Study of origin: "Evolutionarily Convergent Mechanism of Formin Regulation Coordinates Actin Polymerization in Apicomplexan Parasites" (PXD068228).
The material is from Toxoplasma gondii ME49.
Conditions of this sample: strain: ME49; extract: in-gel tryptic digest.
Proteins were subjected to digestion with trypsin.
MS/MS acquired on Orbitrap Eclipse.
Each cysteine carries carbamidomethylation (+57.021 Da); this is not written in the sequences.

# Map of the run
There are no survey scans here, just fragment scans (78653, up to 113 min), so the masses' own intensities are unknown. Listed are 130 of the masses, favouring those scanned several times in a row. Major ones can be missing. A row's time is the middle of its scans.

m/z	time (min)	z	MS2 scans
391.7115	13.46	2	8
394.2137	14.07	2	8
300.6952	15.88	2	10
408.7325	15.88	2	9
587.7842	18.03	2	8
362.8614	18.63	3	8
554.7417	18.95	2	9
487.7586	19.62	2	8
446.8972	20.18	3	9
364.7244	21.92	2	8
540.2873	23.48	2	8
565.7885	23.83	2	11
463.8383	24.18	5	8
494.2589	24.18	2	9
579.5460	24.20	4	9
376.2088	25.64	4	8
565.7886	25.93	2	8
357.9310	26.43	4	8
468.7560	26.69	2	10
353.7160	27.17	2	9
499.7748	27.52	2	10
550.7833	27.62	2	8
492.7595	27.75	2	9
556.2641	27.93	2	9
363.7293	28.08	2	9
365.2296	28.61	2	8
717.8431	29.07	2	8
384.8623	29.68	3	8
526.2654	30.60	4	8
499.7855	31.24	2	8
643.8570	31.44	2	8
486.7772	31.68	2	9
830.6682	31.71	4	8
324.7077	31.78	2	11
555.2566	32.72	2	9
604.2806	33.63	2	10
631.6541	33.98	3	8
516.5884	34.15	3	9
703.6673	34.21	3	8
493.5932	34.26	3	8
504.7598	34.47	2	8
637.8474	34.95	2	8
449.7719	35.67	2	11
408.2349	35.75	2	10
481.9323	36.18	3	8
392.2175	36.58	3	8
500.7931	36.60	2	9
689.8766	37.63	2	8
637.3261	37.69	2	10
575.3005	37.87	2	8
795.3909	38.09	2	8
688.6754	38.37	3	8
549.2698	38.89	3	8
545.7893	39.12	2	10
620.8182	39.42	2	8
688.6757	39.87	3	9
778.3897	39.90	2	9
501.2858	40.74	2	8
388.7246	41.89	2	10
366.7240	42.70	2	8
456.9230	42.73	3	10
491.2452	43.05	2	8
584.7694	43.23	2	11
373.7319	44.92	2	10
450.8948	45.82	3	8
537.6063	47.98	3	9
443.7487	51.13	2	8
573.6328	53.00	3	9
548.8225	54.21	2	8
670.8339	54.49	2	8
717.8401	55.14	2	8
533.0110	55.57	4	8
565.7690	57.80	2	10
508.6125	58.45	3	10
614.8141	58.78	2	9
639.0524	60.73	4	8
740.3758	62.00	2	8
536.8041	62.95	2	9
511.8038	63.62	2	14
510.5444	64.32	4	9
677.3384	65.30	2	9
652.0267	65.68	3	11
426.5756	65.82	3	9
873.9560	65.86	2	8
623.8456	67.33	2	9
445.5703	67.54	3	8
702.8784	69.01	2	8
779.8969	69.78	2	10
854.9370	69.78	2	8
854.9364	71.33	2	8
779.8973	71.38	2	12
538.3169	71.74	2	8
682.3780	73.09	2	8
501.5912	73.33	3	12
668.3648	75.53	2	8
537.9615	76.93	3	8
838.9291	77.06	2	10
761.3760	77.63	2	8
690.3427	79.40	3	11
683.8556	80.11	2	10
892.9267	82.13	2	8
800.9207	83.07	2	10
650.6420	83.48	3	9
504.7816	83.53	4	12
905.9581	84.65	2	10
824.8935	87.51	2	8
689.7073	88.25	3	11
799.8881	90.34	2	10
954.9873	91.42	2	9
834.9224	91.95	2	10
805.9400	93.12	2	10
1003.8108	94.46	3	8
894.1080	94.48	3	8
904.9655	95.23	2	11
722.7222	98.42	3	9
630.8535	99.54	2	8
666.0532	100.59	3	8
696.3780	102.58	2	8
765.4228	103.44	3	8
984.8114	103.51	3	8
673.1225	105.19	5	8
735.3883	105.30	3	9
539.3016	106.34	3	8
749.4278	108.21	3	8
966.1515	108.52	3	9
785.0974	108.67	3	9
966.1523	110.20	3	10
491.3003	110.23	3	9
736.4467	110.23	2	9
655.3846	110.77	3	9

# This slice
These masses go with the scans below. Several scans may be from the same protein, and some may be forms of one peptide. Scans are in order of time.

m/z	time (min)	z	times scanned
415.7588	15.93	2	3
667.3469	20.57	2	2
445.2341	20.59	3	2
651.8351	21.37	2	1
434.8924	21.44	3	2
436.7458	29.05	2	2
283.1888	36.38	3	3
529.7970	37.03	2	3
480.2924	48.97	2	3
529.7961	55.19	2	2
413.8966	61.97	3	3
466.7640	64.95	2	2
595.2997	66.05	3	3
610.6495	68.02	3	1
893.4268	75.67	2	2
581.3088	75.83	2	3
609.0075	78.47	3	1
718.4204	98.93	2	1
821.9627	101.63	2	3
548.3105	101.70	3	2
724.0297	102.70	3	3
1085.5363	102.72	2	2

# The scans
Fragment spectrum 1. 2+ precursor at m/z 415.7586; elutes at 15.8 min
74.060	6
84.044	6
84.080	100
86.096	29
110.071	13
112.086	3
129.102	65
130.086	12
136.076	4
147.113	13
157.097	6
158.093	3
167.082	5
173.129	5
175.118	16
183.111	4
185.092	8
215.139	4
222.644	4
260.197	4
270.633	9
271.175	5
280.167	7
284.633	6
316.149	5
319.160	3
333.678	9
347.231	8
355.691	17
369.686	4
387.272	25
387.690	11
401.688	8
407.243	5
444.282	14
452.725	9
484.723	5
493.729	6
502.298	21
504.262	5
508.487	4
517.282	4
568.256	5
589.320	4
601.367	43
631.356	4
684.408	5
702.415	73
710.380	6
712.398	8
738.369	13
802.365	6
Assignment: KTVDVLR, 99%
Fragment ions: y1 +R 175.118, y3 +VL 387.272, y4 +D 502.298, y5 +V 601.367, y6 +T 702.415, y1-NH3 158.093, y2-NH3 271.175, y6-H2O 684.408, p-NH3 2+ 407.243, internal-TVD 316.149, immonium T 74.060, immonium K-NH3 84.080, immonium L/I 86.096, immonium R-NH3 112.086
Further peaks fit a co-eluting peptide: TM(+15.99)RYPHPSIK, 3+, precursor 415.89. Ions: y1 147.113, y2 260.197, y3 347.231, y4 444.282, b4 568.256, b6 802.365

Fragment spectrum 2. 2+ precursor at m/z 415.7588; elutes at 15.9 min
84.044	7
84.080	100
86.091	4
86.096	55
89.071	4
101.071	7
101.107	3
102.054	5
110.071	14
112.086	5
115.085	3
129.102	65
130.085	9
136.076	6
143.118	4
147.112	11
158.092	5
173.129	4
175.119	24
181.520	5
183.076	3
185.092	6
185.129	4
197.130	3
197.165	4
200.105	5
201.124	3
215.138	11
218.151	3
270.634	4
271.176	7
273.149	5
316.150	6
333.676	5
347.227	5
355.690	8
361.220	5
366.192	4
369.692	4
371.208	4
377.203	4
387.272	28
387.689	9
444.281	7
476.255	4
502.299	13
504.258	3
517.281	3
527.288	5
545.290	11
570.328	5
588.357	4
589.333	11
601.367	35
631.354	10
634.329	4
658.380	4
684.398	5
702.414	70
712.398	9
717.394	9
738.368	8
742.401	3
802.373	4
The same precursor as scan 1 and at about the same time. Recurring here: that scan's y1, y3, y4, y5 and y6.
Assignment: KTVDVLR, 98%
Fragment ions: y1 +R 175.119, y3 +VL 387.272, y4 +D 502.299, y5 +V 601.367, y6 +T 702.414, y1-NH3 158.092, y2-NH3 271.176, y6-H2O 684.398, a1 101.107, internal-TVD 316.150, immonium K-NH3 84.080, immonium L/I 86.096, immonium R-NH3 112.086

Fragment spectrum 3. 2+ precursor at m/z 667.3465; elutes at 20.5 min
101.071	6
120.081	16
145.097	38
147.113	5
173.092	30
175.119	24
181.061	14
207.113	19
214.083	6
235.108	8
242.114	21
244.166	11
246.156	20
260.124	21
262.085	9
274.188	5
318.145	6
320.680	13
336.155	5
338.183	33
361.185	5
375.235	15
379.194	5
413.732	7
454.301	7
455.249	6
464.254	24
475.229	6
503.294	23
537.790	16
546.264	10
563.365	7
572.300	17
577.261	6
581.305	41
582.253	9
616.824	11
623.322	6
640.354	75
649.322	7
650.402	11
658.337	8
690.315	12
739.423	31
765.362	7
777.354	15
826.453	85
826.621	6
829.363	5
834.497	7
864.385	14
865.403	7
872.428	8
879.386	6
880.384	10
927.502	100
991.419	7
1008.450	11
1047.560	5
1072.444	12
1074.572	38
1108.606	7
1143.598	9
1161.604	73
Assignment: TASFTSVHQTVR, 99%
Fragment ions: y1 +R 175.119, y2 +V 274.188, y3 +T 375.235, y4 +Q 503.294, y5 +H 640.354, y6 +V 739.423, y7 +S 826.453, y7 2+ 413.732, y8 +T 927.502, y8 2+ 464.254, y9 +F 1074.572, y9 2+ 537.790, y10 +S 1161.604, y10 2+ 581.305, y11 2+ +A 616.824, b2 +TA 173.092, b3 +S 260.124, y5-NH3 623.322, y8-H2O 2+ 455.249, y10-H2O 1143.598, y10-H2O 2+ 572.300, b3-H2O 242.114, b6-H2O 577.261, a2 145.097, p-H2O 2+ 658.337, internal-SF-CO 207.113, internal-SF 235.108, internal-SFT-H2O 318.145, internal-SFT 336.155, immonium Q 101.071, immonium F 120.081

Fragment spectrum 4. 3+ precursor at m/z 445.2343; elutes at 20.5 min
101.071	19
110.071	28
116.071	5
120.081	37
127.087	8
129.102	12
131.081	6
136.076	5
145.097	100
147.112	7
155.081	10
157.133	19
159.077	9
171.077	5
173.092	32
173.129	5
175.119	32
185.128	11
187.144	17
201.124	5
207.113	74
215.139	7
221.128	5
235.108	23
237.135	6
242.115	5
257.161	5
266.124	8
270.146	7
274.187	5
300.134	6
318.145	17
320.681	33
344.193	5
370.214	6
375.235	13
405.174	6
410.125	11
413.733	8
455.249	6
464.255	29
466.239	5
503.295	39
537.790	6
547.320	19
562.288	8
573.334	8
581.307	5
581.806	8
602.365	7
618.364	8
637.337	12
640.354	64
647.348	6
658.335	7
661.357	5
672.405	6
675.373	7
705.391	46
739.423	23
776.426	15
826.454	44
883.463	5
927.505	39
Same neutral mass as scan 3, in a different charge state and at about the same time. The peaks in common include scan 3's y5, y6, y7, y7 2+, y8, y8 2+, y9 2+ and y10 2+.
Assignment: TASFTSVHQTVR, 99%
Fragment ions: y1 +R 175.119, y2 +V 274.187, y3 +T 375.235, y4 +Q 503.295, y5 +H 640.354, y5 2+ 320.681, y6 +V 739.423, y6 2+ 370.214, y7 +S 826.454, y7 2+ 413.733, y8 +T 927.505, y8 2+ 464.255, y9 2+ +F 537.790, y10 2+ +S 581.307, b2 +TA 173.092, y2-NH3 257.161, y8-H2O 2+ 455.249, b2-H2O 155.081, b3-H2O 242.115, a2 145.097, internal-AS-CO 131.081, internal-AS 159.077, internal-TV-CO 173.129, internal-TV 201.124, internal-SF-CO 207.113, internal-SF 235.108, internal-VH 237.135, internal-HQ 266.124, internal-VHQT 466.239, immonium Q 101.071, immonium H 110.071, immonium F 120.081

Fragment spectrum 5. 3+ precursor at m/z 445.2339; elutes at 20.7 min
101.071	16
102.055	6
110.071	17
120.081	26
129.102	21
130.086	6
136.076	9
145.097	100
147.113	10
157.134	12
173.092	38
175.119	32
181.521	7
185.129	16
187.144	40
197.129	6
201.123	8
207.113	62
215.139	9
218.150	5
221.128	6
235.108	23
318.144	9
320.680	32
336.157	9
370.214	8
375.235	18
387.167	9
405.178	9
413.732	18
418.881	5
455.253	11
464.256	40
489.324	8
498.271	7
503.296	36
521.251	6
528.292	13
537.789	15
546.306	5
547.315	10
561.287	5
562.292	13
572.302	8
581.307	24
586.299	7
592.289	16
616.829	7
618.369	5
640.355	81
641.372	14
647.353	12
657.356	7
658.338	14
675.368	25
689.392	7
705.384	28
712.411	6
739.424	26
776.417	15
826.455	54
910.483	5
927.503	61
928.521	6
The same precursor as scan 4 and at about the same time. The peaks in common include scan 4's y6, y6 2+, y7, y7 2+, y8, y8 2+, y9 2+ and y10 2+.
Assignment: TASFTSVHQTVR, 99%
Fragment ions: y1 +R 175.119, y3 +TV 375.235, y4 +Q 503.296, y5 +H 640.355, y5 2+ 320.680, y6 +V 739.424, y6 2+ 370.214, y7 +S 826.455, y7 2+ 413.732, y8 +T 927.503, y8 2+ 464.256, y9 2+ +F 537.789, y10 2+ +S 581.307, y11 2+ +A 616.829, b2 +TA 173.092, y8-NH3 910.483, y8-H2O 2+ 455.253, y10-H2O 2+ 572.302, a2 145.097, internal-TV 201.123, internal-SF-CO 207.113, internal-SF 235.108, internal-SFT-H2O 318.144, internal-SFT 336.157, immonium Q 101.071, immonium H 110.071, immonium F 120.081

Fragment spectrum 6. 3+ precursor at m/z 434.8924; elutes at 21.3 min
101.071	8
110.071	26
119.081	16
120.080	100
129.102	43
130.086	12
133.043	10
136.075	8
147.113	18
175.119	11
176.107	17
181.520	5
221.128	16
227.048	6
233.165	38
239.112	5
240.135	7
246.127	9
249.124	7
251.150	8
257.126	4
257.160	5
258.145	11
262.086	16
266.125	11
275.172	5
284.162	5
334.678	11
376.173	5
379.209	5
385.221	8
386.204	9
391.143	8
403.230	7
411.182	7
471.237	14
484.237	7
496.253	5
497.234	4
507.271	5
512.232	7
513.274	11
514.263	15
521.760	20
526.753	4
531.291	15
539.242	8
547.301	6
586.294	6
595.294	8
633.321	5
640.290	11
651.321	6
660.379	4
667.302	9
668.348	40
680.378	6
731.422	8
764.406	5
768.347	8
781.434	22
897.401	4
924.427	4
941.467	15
Assignment: LFTCLHQQQK, 99%
Fragment ions: y1 +K 147.113, y2 +Q 275.172, y3 +Q 403.230, y4 +Q 531.291, y5 +H 668.348, y5 2+ 334.678, y6 +L 781.434, y7 +C 941.467, y7 2+ 471.237, y8 2+ +T 521.760, y9 2+ +F 595.294, y1-H2O 129.102, y1-NH3 130.086, y2-H2O 257.160, y2-NH3 258.145, y3-H2O 385.221, y3-NH3 386.204, y4-NH3 514.263, y5-NH3 651.321, y6-NH3 764.406, y9-H2O 2+ 586.294, a2 233.165, internal-FT-CO 221.128, internal-FT 249.124, internal-LH 251.150, internal-QQ 257.126, internal-TC 262.086, internal-HQ 266.125, internal-LHQ 379.209, internal-CLH 411.182, internal-LHQQ 507.271, internal-TCLH 512.232, internal-CLHQ 539.242, immonium Q 101.071, immonium H 110.071, immonium F 120.080, immonium C(cam) 133.043

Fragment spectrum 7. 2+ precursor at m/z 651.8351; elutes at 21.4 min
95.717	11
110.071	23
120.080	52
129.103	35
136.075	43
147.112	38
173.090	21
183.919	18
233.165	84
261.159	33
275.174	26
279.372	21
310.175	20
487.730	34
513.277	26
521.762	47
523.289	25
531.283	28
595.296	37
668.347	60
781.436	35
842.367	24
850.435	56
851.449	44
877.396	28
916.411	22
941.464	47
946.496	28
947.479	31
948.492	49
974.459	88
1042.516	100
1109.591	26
The same neutral mass as scan 6, in a different charge state and at about the same time. Shared peaks include scan 6's y1, y2, y4, y5, y6, y7, y8 2+ and y9 2+.
Assignment: LFTCLHQQQK, 99%
Fragment ions: y1 +K 147.112, y2 +Q 275.174, y4 +QQ 531.283, y5 +H 668.347, y6 +L 781.436, y7 +C 941.464, y8 +T 1042.516, y8 2+ 521.762, y9 2+ +F 595.296, b2 +LF 261.159, y1-H2O 129.103, y4-H2O 513.277, a2 233.165, immonium H 110.071, immonium F 120.080

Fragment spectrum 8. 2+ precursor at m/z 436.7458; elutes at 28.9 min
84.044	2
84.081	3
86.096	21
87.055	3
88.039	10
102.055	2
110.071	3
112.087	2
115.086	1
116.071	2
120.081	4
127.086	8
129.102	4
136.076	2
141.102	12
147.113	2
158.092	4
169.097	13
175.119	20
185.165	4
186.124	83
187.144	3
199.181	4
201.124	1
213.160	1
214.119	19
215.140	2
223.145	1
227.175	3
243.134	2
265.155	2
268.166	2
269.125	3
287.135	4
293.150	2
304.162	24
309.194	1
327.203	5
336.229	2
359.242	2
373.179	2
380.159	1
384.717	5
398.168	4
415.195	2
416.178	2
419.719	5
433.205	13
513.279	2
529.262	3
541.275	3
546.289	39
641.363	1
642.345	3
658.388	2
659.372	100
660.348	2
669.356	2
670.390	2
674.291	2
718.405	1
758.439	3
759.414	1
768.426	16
Assignment: NVLLEER, 99%
Fragment ions: y1 +R 175.119, y2 +E 304.162, y3 +E 433.205, y4 +L 546.289, y5 +L 659.372, y6 +V 758.439, b2 +NV 214.119, b3 +L 327.203, y1-NH3 158.092, y2-NH3 287.135, y3-H2O 415.195, y3-NH3 416.178, y4-NH3 529.262, y5-H2O 641.363, y5-NH3 642.345, b3-H2O 309.194, a1 87.055, a2 186.124, internal-VL-CO 185.165, internal-LL-CO 199.181, internal-VL 213.160, internal-LE-CO 215.140, internal-LL 227.175, internal-LE 243.134, immonium E-H2O 84.044, immonium L/I 86.096, immonium E 102.055, immonium R-NH3 112.087

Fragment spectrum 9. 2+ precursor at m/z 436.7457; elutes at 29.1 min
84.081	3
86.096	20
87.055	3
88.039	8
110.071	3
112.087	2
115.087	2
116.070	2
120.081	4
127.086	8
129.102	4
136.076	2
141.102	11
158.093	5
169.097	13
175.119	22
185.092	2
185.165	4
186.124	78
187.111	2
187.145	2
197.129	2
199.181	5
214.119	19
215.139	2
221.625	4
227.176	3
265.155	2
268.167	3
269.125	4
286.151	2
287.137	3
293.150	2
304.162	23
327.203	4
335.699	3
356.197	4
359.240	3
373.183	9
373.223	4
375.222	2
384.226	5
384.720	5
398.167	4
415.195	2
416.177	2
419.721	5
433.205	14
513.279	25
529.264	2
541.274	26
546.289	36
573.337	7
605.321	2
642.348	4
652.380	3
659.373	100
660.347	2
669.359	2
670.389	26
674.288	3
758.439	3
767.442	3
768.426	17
The same precursor as scan 8 and at about the same time. The peaks in common include that scan's b2, b3, y1, y2, y3, y4, y5 and y6.
Assignment: NVLLEER, 99%
Fragment ions: y1 +R 175.119, y2 +E 304.162, y3 +E 433.205, y4 +L 546.289, y5 +L 659.373, y6 +V 758.439, b2 +NV 214.119, b3 +L 327.203, y1-NH3 158.093, y2-H2O 286.151, y2-NH3 287.137, y3-H2O 415.195, y3-NH3 416.177, y4-NH3 529.264, y5-NH3 642.348, a1 87.055, a2 186.124, internal-LL-CO 199.181, internal-LL 227.176, immonium L/I 86.096, immonium R-NH3 112.087
Further peaks fit a co-eluting peptide: RESPAPPSLPTR, 3+, precursor 436.57. Ions: b3 373.183, y3 373.223, b5 541.274, y5 573.337, y6 670.389, y7 767.442

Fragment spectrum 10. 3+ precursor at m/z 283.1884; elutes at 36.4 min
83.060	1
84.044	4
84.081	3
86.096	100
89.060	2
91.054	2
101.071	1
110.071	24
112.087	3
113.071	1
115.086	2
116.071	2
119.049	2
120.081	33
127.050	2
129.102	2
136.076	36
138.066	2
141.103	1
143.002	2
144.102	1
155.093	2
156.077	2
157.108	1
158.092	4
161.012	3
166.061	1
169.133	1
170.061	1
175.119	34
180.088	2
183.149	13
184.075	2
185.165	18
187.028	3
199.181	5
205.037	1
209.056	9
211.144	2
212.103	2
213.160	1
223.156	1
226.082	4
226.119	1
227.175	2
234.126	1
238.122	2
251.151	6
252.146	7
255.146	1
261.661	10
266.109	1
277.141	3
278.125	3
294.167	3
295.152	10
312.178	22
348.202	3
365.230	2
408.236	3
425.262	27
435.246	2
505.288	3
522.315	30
Assignment: LLVPLHR, 99%
Fragment ions: y1 +R 175.119, y2 +H 312.178, y3 +L 425.262, y4 +P 522.315, y4 2+ 261.661, b2 +LL 227.175, y1-H2O 157.108, y1-NH3 158.092, y2-H2O 294.167, y2-NH3 295.152, y3-NH3 408.236, y4-NH3 505.288, a2 199.181, internal-PL-CO 183.149, internal-LV-CO 185.165, internal-PL 211.144, internal-LV 213.160, internal-LH-CO 223.156, internal-LH 251.151, internal-PLH 348.202, immonium L/I 86.096, immonium H 110.071, immonium R-NH3 112.087

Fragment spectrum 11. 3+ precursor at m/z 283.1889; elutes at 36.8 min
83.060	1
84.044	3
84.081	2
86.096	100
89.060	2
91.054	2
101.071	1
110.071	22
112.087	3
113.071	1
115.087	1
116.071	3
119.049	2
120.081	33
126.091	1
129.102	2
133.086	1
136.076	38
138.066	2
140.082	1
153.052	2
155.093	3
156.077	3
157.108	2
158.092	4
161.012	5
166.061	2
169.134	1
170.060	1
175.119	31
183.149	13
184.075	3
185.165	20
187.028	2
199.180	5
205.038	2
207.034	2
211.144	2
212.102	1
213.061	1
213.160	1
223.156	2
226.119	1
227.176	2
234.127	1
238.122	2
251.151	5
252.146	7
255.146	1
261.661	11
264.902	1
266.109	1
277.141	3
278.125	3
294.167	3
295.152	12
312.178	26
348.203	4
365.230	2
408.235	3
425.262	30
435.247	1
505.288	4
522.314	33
The same precursor as scan 10 and at about the same time. Recurring here: scan 10's b2, y1, y2, y3, y4 and y4 2+.
Assignment: LLVPLHR, 99%
Fragment ions: y1 +R 175.119, y2 +H 312.178, y3 +L 425.262, y4 +P 522.314, y4 2+ 261.661, b2 +LL 227.176, y1-H2O 157.108, y1-NH3 158.092, y2-H2O 294.167, y2-NH3 295.152, y3-NH3 408.235, y4-NH3 505.288, a2 199.180, internal-PL-CO 183.149, internal-LV-CO 185.165, internal-PL 211.144, internal-LV 213.160, internal-LH-CO 223.156, internal-LH 251.151, internal-PLH 348.203, immonium L/I 86.096, immonium H 110.071, immonium R-NH3 112.087

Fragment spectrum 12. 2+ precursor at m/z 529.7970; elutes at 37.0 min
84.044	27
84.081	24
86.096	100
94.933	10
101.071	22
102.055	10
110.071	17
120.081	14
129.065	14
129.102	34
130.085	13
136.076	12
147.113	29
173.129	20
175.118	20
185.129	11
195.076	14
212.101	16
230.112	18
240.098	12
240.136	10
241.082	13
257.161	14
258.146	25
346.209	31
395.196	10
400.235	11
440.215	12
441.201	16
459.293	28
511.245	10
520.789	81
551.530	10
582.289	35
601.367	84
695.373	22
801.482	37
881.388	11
Assignment: QESLAALAQK, 99%
Fragment ions: y1 +K 147.113, y3 +AQ 346.209, y4 +L 459.293, y6 +AA 601.367, y8 +SL 801.482, y1-H2O 129.102, y1-NH3 130.085, y2-H2O 257.161, y2-NH3 258.146, b2-H2O 240.098, b2-NH3 241.082, b4-H2O 440.215, b4-NH3 441.201, b6-H2O 582.289, b7-H2O 695.373, a1 101.071, a2 230.112, p-H2O 2+ 520.789, internal-LA 185.129, immonium E-H2O 84.044, immonium K-NH3 84.081, immonium L/I 86.096, immonium E 102.055

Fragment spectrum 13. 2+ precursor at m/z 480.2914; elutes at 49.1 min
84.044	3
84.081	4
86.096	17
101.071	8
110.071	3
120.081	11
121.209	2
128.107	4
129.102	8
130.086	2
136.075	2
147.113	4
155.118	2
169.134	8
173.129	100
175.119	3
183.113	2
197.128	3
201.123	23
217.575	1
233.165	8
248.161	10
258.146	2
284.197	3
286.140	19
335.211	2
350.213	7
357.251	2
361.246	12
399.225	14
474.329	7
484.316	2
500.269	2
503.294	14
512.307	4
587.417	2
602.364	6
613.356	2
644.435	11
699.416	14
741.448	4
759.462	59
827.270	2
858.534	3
Assignment: TVDGIILTK, 99%
Fragment ions: y1 +K 147.113, y2 +T 248.161, y3 +L 361.246, y4 +I 474.329, y5 +I 587.417, y6 +G 644.435, y7 +D 759.462, y8 +V 858.534, b2 +TV 201.123, y1-H2O 129.102, y1-NH3 130.086, y7-H2O 741.448, b2-H2O 183.113, a2 173.129, internal-GII 284.197, internal-DGI 286.140, internal-DGII 399.225, immonium K-NH3 84.081, immonium L/I 86.096

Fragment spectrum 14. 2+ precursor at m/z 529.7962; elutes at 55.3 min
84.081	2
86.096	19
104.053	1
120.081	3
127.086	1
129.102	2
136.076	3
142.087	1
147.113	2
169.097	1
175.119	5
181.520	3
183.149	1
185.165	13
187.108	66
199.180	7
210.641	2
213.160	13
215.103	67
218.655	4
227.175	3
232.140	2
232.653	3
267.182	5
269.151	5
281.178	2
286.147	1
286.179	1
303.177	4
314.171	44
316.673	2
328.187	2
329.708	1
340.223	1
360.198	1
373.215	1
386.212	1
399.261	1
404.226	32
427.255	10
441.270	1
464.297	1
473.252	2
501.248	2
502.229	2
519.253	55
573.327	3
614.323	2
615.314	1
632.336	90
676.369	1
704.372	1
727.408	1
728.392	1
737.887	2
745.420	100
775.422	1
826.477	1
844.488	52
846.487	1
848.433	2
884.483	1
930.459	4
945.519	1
Assignment: DVVLIDTAGR, 99%
Fragment ions: y1 +R 175.119, y2 +G 232.140, y3 +A 303.177, y4 +T 404.226, y5 +D 519.253, y6 +I 632.336, y6 2+ 316.673, y7 +L 745.420, y7 2+ 373.215, y8 +V 844.488, b2 +DV 215.103, b3 +V 314.171, b4 +L 427.255, y4-H2O 386.212, y5-NH3 502.229, y6-H2O 614.323, y6-NH3 615.314, y7-H2O 727.408, y7-NH3 728.392, y8-H2O 826.477, a2 187.108, a3 286.179, a4 399.261, internal-VL-CO 185.165, internal-LI-CO 199.180, internal-VL 213.160, internal-LI 227.175, internal-VLID 441.270, immonium L/I 86.096

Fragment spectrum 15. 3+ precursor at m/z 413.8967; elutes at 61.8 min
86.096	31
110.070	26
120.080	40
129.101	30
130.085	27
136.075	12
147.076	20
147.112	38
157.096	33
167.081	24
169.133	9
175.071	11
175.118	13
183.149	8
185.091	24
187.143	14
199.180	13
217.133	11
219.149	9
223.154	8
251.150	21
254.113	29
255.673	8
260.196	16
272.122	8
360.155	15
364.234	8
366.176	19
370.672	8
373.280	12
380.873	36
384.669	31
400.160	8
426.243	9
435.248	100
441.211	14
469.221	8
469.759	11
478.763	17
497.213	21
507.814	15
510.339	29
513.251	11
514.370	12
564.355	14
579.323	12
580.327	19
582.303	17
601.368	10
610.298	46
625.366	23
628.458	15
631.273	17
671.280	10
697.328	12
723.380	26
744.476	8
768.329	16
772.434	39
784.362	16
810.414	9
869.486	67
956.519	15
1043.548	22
Assignment: VPSSPFDHLIK, 99%
Fragment ions: y1 +K 147.112, y2 +I 260.196, y3 +L 373.280, y3 2+ 187.143, y4 +H 510.339, y4 2+ 255.673, y5 +D 625.366, y6 +F 772.434, y7 +P 869.486, y7 2+ 435.248, y8 +S 956.519, y8 2+ 478.763, y9 +S 1043.548, y10 3+ +P 380.873, y1-H2O 129.101, y1-NH3 130.085, y7-H2O 2+ 426.243, y8-H2O 2+ 469.759, a2 169.133, internal-SS-CO 147.076, internal-PS-CO 157.096, internal-PS-H2O 167.081, internal-SS 175.071, internal-PS 185.091, internal-HL-CO 223.154, internal-HL 251.150, internal-PSS-H2O 254.113, internal-PSS 272.122, internal-PFD 360.155, internal-HLI 364.234, internal-DHL 366.176, internal-FDH 400.160, internal-PFDH 497.213, internal-PFDHL 610.298, internal-PSSPFD 631.273, internal-PFDHLI 723.380, immonium L/I 86.096, immonium H 110.070, immonium F 120.080

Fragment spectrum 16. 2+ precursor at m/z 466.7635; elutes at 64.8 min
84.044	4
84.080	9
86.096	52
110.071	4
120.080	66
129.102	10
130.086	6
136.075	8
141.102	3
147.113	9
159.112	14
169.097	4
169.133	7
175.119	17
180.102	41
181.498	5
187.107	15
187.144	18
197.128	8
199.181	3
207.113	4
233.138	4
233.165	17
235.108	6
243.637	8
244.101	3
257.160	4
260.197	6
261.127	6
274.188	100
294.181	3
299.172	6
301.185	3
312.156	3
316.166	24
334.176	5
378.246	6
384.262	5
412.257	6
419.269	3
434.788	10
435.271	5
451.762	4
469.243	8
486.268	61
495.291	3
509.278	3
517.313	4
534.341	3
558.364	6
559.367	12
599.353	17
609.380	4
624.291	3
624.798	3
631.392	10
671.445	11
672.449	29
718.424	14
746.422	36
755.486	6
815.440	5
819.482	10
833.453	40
Assignment: VSFIPDVR, 99%
Fragment ions: y1 +R 175.119, y2 +V 274.188, y4 +PD 486.268, y4 2+ 243.637, y5 +I 599.353, y6 +F 746.422, y7 +S 833.453, b2 +VS 187.107, b3 +F 334.176, y2-NH3 257.160, y4-NH3 469.243, y7-H2O 815.440, b2-H2O 169.097, b3-H2O 316.166, a2 159.112, internal-SF-CO 207.113, internal-SF 235.108, internal-PDV 312.156, immonium L/I 86.096, immonium F 120.080
Further peaks fit a co-eluting peptide: TLSPVLFR, 2+, precursor 466.78. Ions: y3 435.271, y4 534.341, y5 631.392, y6 718.424

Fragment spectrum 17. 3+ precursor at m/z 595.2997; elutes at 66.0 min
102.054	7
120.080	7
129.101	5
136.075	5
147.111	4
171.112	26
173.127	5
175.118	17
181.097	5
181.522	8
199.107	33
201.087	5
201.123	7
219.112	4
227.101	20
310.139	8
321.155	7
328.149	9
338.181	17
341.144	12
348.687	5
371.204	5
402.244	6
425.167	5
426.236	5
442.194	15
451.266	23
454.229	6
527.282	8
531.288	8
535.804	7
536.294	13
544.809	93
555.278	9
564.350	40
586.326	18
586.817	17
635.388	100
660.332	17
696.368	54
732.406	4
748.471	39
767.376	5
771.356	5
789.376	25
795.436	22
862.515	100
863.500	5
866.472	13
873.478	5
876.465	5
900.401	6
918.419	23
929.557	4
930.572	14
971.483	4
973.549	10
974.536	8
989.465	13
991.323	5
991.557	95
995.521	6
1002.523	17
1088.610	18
Assignment: VRDPLDVAEEEENLR, 99%
Fragment ions: y1 +R 175.118, y3 +NL 402.244, y4 +E 531.288, y5 +E 660.332, y6 +E 789.376, y7 +E 918.419, y8 +A 989.465, b3 +VRD 371.204, b6 +PLD 696.368, b6 2+ 348.687, b7 +V 795.436, b8 +A 866.472, b9 +E 995.521, y6-H2O 771.356, y7-H2O 900.401, b2-NH3 2+ 120.080, immonium E 102.054
Further peaks fit a co-eluting peptide: TPENLALLYR, 2+, precursor 595.33. Ions: b2 199.107, b3 328.149, y2 338.181, b4 442.194, y3 451.266, b5 555.278, y4 564.350, y5 635.388, y6 748.471, y7 862.515, y8 991.557, y9 1088.610

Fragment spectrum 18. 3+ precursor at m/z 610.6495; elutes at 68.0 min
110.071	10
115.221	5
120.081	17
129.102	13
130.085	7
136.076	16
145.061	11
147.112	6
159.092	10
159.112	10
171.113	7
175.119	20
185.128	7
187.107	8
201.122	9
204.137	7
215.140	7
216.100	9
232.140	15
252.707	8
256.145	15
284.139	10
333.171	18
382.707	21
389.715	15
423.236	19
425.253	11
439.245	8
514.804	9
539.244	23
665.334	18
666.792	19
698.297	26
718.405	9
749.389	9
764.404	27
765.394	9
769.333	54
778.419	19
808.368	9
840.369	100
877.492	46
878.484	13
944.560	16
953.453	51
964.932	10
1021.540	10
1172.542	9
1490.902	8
Assignment: HKGNLDVLIAACDTFR, 99%
Fragment ions: y1 +R 175.119, y3 +TF 423.236, y5 +CD 698.297, y6 +A 769.333, y7 +A 840.369, y8 +I 953.453, b6 665.334, b6 2+ 333.171, b7 +V 764.404, b7 2+ 382.707, b8 +L 877.492, b8 2+ 439.245, internal-IA 185.128, immonium H 110.071, immonium F 120.081

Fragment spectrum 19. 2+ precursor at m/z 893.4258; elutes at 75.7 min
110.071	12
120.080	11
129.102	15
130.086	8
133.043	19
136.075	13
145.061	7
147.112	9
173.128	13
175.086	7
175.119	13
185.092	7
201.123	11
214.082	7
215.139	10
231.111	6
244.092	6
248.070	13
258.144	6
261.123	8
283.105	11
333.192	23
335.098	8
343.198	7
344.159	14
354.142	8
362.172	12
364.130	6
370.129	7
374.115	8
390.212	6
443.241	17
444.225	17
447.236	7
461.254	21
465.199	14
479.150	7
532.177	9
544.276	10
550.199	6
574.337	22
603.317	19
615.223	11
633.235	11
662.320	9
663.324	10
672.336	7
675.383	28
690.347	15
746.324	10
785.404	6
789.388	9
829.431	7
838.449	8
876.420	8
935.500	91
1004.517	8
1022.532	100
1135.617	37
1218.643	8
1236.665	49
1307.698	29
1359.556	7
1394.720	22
Assignment: SGSCSATLSPYTLQWK, 99%
Fragment ions: y1 +K 147.112, y2 +W 333.192, y3 +Q 461.254, y4 +L 574.337, y5 +T 675.383, y6 +Y 838.449, y7 +P 935.500, y8 +S 1022.532, y9 +L 1135.617, y10 +T 1236.665, y11 +A 1307.698, y12 +S 1394.720, b2 +SG 145.061, b5 +SCS 479.150, b6 +A 550.199, y1-H2O 129.102, y1-NH3 130.086, y3-H2O 443.241, y3-NH3 444.225, y8-H2O 1004.517, y10-H2O 1218.643, b3-H2O 214.082, b4-H2O 374.115, b6-H2O 532.177, b7-H2O 633.235, b8-H2O 746.324, internal-LS-CO 173.128, internal-SP 185.092, internal-LS 201.123, internal-TL 215.139, internal-SC 248.070, internal-PY 261.123, internal-TLQ 343.198, internal-PYT-H2O 344.159, internal-PYT 362.172, internal-PYTLQ 603.317, internal-PYTLQW 789.388, immonium C(cam) 133.043, immonium Y 136.075

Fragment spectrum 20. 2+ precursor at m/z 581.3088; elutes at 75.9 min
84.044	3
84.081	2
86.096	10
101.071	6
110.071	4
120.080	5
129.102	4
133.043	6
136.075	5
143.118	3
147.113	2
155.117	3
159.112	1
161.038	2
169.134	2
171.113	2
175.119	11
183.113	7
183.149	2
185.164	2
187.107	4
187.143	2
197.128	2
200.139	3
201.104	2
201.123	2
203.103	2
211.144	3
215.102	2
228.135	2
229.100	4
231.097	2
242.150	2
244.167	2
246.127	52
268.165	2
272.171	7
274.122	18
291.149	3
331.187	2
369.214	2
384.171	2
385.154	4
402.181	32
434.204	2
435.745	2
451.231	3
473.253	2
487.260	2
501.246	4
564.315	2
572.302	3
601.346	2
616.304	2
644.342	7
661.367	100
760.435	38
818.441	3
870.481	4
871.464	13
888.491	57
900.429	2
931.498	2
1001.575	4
Assignment: CLQVPLFER, 99%
Fragment ions: y1 +R 175.119, y3 +FE 451.231, y4 +L 564.315, y5 +P 661.367, y5 2+ 331.187, y6 +V 760.435, y7 +Q 888.491, y8 +L 1001.575, b2 +CL 274.122, b3 +Q 402.181, b4 +V 501.246, y3-NH3 434.204, y5-NH3 644.342, y7-H2O 870.481, y7-NH3 871.464, y7-H2O 2+ 435.745, b3-H2O 384.171, b3-NH3 385.154, a1 133.043, a2 246.127, a4 473.253, p-H2O 2+ 572.302, internal-VP-CO 169.134, internal-PL-CO 183.149, internal-VP 197.128, internal-QV-CO 200.139, internal-PL 211.144, internal-QV 228.135, internal-LQ 242.150, immonium E-H2O 84.044, immonium L/I 86.096, immonium Q 101.071, immonium F 120.080

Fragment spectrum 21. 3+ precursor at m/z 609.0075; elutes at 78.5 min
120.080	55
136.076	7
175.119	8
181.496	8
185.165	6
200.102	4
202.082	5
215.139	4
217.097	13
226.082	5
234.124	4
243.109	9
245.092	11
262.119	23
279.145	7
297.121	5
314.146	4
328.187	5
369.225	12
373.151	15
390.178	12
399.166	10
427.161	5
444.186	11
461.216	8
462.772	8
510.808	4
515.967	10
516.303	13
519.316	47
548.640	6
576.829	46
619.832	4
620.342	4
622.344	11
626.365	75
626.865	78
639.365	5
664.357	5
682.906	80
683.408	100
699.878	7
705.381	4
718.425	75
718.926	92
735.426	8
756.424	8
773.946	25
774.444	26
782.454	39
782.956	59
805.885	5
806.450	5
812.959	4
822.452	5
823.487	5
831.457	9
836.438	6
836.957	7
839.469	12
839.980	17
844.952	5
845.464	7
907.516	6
Assignment: FNQALVDLTALGGRPPR, 99%
Fragment ions: y1 +R 175.119, y3 +PP 369.225, y6 +GGR 639.365, y8 +AL 823.487, y9 2+ +T 462.772, y10 2+ +L 519.316, y11 2+ +D 576.829, y12 2+ +V 626.365, y13 2+ +L 682.906, y14 2+ +A 718.425, y15 2+ +Q 782.454, y16 2+ +N 839.469, b2 +FN 262.119, b3 +Q 390.178, b4 +A 461.216, y6-NH3 622.344, y7-NH3 735.426, y9-NH3 907.516, y10-NH3 2+ 510.808, y15-NH3 2+ 773.946, b2-NH3 245.092, b3-NH3 373.151, b4-NH3 444.186, a2 234.124, internal-QA 200.102, internal-LT 215.139, internal-NQ 243.109, internal-NQA 314.146, internal-LVD 328.187, immonium F 120.080, y12 2+ isotope 626.865, y13 2+ isotope 683.408, y14 2+ isotope 718.926, y15-NH3 2+ isotope 774.444, y15 2+ isotope 782.956

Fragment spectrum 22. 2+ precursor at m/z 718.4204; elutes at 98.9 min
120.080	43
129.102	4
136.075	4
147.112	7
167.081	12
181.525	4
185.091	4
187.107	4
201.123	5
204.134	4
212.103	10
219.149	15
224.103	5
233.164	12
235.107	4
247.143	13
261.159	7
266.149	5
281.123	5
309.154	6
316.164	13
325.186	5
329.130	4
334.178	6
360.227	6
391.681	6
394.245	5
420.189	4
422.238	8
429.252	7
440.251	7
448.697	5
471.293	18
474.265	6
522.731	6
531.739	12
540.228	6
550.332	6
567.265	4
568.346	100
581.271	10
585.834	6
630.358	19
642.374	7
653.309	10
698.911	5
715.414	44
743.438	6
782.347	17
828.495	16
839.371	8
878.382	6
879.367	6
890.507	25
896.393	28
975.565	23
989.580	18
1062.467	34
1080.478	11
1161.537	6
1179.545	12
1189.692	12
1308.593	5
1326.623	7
Assignment: VFSIVFLGVNGVGK, 99%
Fragment ions: y1 +K 147.112, y2 +G 204.134, y4 +GV 360.227, y5 +N 474.265, y7 +GV 630.358, y8 +L 743.438, y9 +F 890.507, y10 +V 989.580, y12 +SI 1189.692, b2 +VF 247.143, b3 +S 334.178, y1-H2O 129.102, y2-NH3 187.107, b3-H2O 316.164, b4-H2O 429.252, a2 219.149, immonium F 120.080

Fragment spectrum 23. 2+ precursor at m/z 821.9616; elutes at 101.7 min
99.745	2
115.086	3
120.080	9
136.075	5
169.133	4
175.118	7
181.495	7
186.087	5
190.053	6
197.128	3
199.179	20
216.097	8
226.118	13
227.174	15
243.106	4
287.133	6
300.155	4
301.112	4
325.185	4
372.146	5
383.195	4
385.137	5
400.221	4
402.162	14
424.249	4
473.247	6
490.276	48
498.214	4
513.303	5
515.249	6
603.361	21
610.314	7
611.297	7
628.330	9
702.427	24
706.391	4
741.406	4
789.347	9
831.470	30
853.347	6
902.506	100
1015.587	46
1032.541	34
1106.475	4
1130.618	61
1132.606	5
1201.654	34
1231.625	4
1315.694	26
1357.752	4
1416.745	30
Assignment: LLTNADIAEVLPAFR, 99%
Fragment ions: y1 +R 175.118, y4 +PAF 490.276, y5 +L 603.361, y6 +V 702.427, y7 +E 831.470, y8 +A 902.506, y9 +I 1015.587, y10 +D 1130.618, y11 +A 1201.654, y12 +N 1315.694, y13 +T 1416.745, b2 +LL 227.174, b5 +TNA 513.303, b6 +D 628.330, b7 +I 741.406, y4-NH3 473.247, b4-H2O 424.249, b6-H2O 610.314, b6-NH3 611.297, a2 199.179, internal-NA 186.087, internal-TN 216.097, internal-TNA 287.133, internal-ADI 300.155, internal-NAD 301.112, internal-LTNA 400.221, internal-TNAD 402.162, immonium F 120.080

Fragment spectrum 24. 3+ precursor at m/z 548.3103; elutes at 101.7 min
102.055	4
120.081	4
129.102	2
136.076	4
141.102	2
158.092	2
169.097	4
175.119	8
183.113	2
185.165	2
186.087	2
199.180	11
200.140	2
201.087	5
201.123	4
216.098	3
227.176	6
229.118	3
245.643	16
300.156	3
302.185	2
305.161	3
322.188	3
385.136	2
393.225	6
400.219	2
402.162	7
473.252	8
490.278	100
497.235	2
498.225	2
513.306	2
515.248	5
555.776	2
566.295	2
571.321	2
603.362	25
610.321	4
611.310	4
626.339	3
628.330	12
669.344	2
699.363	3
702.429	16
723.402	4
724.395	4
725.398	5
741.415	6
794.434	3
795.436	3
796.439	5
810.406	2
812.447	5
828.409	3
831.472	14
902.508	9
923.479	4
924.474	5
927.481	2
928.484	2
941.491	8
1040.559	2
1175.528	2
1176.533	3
Same neutral mass as scan 23, in a different charge state and at about the same time. The peaks in common include that scan's b6, b7, y1, y4, y5, y6, y7 and y8.
Assignment: LLTNADIAEVLPAFR, 99%
Fragment ions: y1 +R 175.119, y2 +F 322.188, y3 +A 393.225, y4 +P 490.278, y4 2+ 245.643, y5 +L 603.362, y5 2+ 302.185, y6 +V 702.429, y7 +E 831.472, y8 +A 902.508, b2 +LL 227.176, b5 +TNA 513.306, b6 +D 628.330, b7 +I 741.415, b8 +A 812.447, b9 +E 941.491, b10 +V 1040.559, y1-NH3 158.092, y2-NH3 305.161, y4-NH3 473.252, b6-H2O 610.321, b6-NH3 611.310, b7-H2O 723.402, b7-NH3 724.395, b8-H2O 794.434, b9-H2O 923.479, b9-NH3 924.474, a2 199.180, internal-PA-CO 141.102, internal-PA 169.097, internal-NA 186.087, internal-AE 201.087, internal-DI-CO 201.123, internal-TN 216.098, internal-DI 229.118, internal-ADI 300.156, internal-LTNA 400.219, internal-TNAD 402.162, immonium E 102.055, immonium F 120.081

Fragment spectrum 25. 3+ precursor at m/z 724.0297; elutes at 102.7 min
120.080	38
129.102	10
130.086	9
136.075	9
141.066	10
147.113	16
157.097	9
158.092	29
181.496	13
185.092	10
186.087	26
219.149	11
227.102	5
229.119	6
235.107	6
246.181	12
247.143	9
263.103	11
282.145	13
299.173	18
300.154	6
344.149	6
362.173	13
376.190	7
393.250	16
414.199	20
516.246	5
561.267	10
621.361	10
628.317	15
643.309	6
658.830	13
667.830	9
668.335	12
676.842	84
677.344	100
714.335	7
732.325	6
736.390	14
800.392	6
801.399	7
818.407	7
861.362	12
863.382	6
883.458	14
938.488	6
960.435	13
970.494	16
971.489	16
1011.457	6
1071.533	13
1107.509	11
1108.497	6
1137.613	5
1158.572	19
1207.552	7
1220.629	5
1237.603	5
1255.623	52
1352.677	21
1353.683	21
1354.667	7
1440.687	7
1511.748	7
Assignment: NALDFVASPPSTSFDEVFVK, 99%
Fragment ions: y1 +K 147.113, y2 +V 246.181, y3 +F 393.250, y5 +EV 621.361, y6 +D 736.390, y7 +F 883.458, y8 +S 970.494, y9 +T 1071.533, y10 +S 1158.572, y11 +P 1255.623, y11 2+ 628.317, y12 +P 1352.677, y12 2+ 676.842, b2 +NA 186.087, b3 +L 299.173, b4 +D 414.199, b5 +F 561.267, b8 +VAS 818.407, y1-H2O 129.102, y1-NH3 130.086, y11-H2O 1237.603, y12-H2O 2+ 667.830, y12-NH3 2+ 668.335, b3-NH3 282.145, b6-NH3 643.309, b8-H2O 800.392, a2 158.092, internal-SP-CO 157.097, internal-SP 185.092, internal-FV-CO 219.149, internal-LD 229.119, internal-SF 235.107, internal-FV 247.143, internal-DF 263.103, internal-ALD 300.154, internal-DEV 344.149, internal-DFV 362.173, internal-LDF 376.190, immonium F 120.080, y12 2+ isotope 677.344, y8 isotope 971.489, y12 isotope 1353.683

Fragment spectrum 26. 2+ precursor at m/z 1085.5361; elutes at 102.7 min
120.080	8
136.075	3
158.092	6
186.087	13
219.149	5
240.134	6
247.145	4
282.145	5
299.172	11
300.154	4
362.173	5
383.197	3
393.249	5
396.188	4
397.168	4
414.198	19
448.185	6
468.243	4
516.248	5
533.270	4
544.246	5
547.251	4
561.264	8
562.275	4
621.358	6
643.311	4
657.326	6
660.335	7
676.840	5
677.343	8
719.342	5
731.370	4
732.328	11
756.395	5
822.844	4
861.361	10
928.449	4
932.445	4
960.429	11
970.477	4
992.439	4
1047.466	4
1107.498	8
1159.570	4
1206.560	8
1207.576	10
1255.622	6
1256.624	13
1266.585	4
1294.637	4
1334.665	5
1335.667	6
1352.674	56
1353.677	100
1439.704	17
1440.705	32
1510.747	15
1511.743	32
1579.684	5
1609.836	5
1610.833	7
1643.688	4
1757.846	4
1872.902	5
The same neutral mass as scan 25, at another charge and at about the same time. Shared peaks include that scan's b4, b5, y3, y5, y8, y11, y12 and y12 2+.
Assignment: NALDFVASPPSTSFDEVFVK, 99%
Fragment ions: y3 +FVK 393.249, y5 +EV 621.358, y8 +SFD 970.477, y11 +PST 1255.622, y12 +P 1352.674, y12 2+ 676.840, y13 +S 1439.704, y14 +A 1510.747, b2 +NA 186.087, b3 +L 299.172, b4 +D 414.198, b5 +F 561.264, b6 +V 660.335, b7 +A 731.370, y12-H2O 1334.665, b3-NH3 282.145, b4-H2O 396.188, b4-NH3 397.168, b5-NH3 544.246, b6-NH3 643.311, a2 158.092, a5 533.270, internal-ALD 300.154, internal-DFV 362.173, immonium F 120.080, y12 2+ isotope 677.343, y12-H2O isotope 1335.667

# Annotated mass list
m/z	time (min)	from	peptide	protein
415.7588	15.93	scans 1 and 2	KTVDVLR	Signal recognition particle receptor alpha subunit (A0A125YKT3)
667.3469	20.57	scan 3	TASFTSVHQTVR	Signal recognition particle receptor alpha subunit (A0A125YKT3)
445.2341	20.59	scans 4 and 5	TASFTSVHQTVR	Signal recognition particle receptor alpha subunit (A0A125YKT3)
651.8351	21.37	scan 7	LFTCLHQQQK	Signal recognition particle receptor alpha subunit (A0A125YKT3)
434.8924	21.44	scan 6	LFTCLHQQQK	Signal recognition particle receptor alpha subunit (A0A125YKT3)
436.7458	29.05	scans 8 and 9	NVLLEER	Signal recognition particle receptor alpha subunit (A0A125YKT3)
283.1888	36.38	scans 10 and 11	LLVPLHR	Thioredoxin domain-containing protein (S8EY87)
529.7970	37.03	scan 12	QESLAALAQK	Thioredoxin domain-containing protein (S8EY87)
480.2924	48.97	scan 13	TVDGIILTK	Signal recognition particle receptor alpha subunit (A0A125YKT3)
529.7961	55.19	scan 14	DVVLIDTAGR	Signal recognition particle receptor alpha subunit (A0A125YKT3)
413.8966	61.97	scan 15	VPSSPFDHLIK	Signal recognition particle receptor alpha subunit (A0A125YKT3)
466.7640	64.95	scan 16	VSFIPDVR	Thioredoxin domain-containing protein (S8EY87)
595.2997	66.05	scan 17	VRDPLDVAEEEENLR	Thioredoxin domain-containing protein (S8EY87)
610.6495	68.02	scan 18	HKGNLDVLIAACDTFR	Signal recognition particle receptor alpha subunit (A0A125YKT3)
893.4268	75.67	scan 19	SGSCSATLSPYTLQWK	Signal recognition particle receptor alpha subunit (A0A125YKT3)
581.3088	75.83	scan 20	CLQVPLFER	Signal recognition particle receptor alpha subunit (A0A125YKT3)
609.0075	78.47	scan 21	FNQALVDLTALGGRPPR	Signal recognition particle receptor alpha subunit (A0A125YKT3)
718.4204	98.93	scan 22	VFSIVFLGVNGVGK	Signal recognition particle receptor alpha subunit (A0A125YKT3)
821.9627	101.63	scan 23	LLTNADIAEVLPAFR	Signal recognition particle receptor alpha subunit (A0A125YKT3)
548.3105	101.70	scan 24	LLTNADIAEVLPAFR	Signal recognition particle receptor alpha subunit (A0A125YKT3)
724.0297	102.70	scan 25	NALDFVASPPSTSFDEVFVK	Signal recognition particle receptor alpha subunit (A0A125YKT3)
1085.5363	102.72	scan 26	NALDFVASPPSTSFDEVFVK	Signal recognition particle receptor alpha subunit (A0A125YKT3)

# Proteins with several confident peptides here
- Scans 1, 2, 3, 4, 5, 6, 7, 8, 9, 13, 14, 15, 18, 19, 20, 21, 22, 23, 24, 25 and 26: 14 peptides of Signal recognition particle receptor alpha subunit (TGME49_280610, A0A125YKT3). These scans cover residues 23-56, 97-126, 261-275, 304-315, 330-336, 347-360, 373-388, 401-409, 432-441 and 483-508 of its 556 residues.
- Scans 10, 11, 12, 16 and 17: 4 peptides of Thioredoxin domain-containing protein (TGME49_269950, S8EY87). These scans cover residues 155-169, 685-694 and 759-773 of its 944 residues.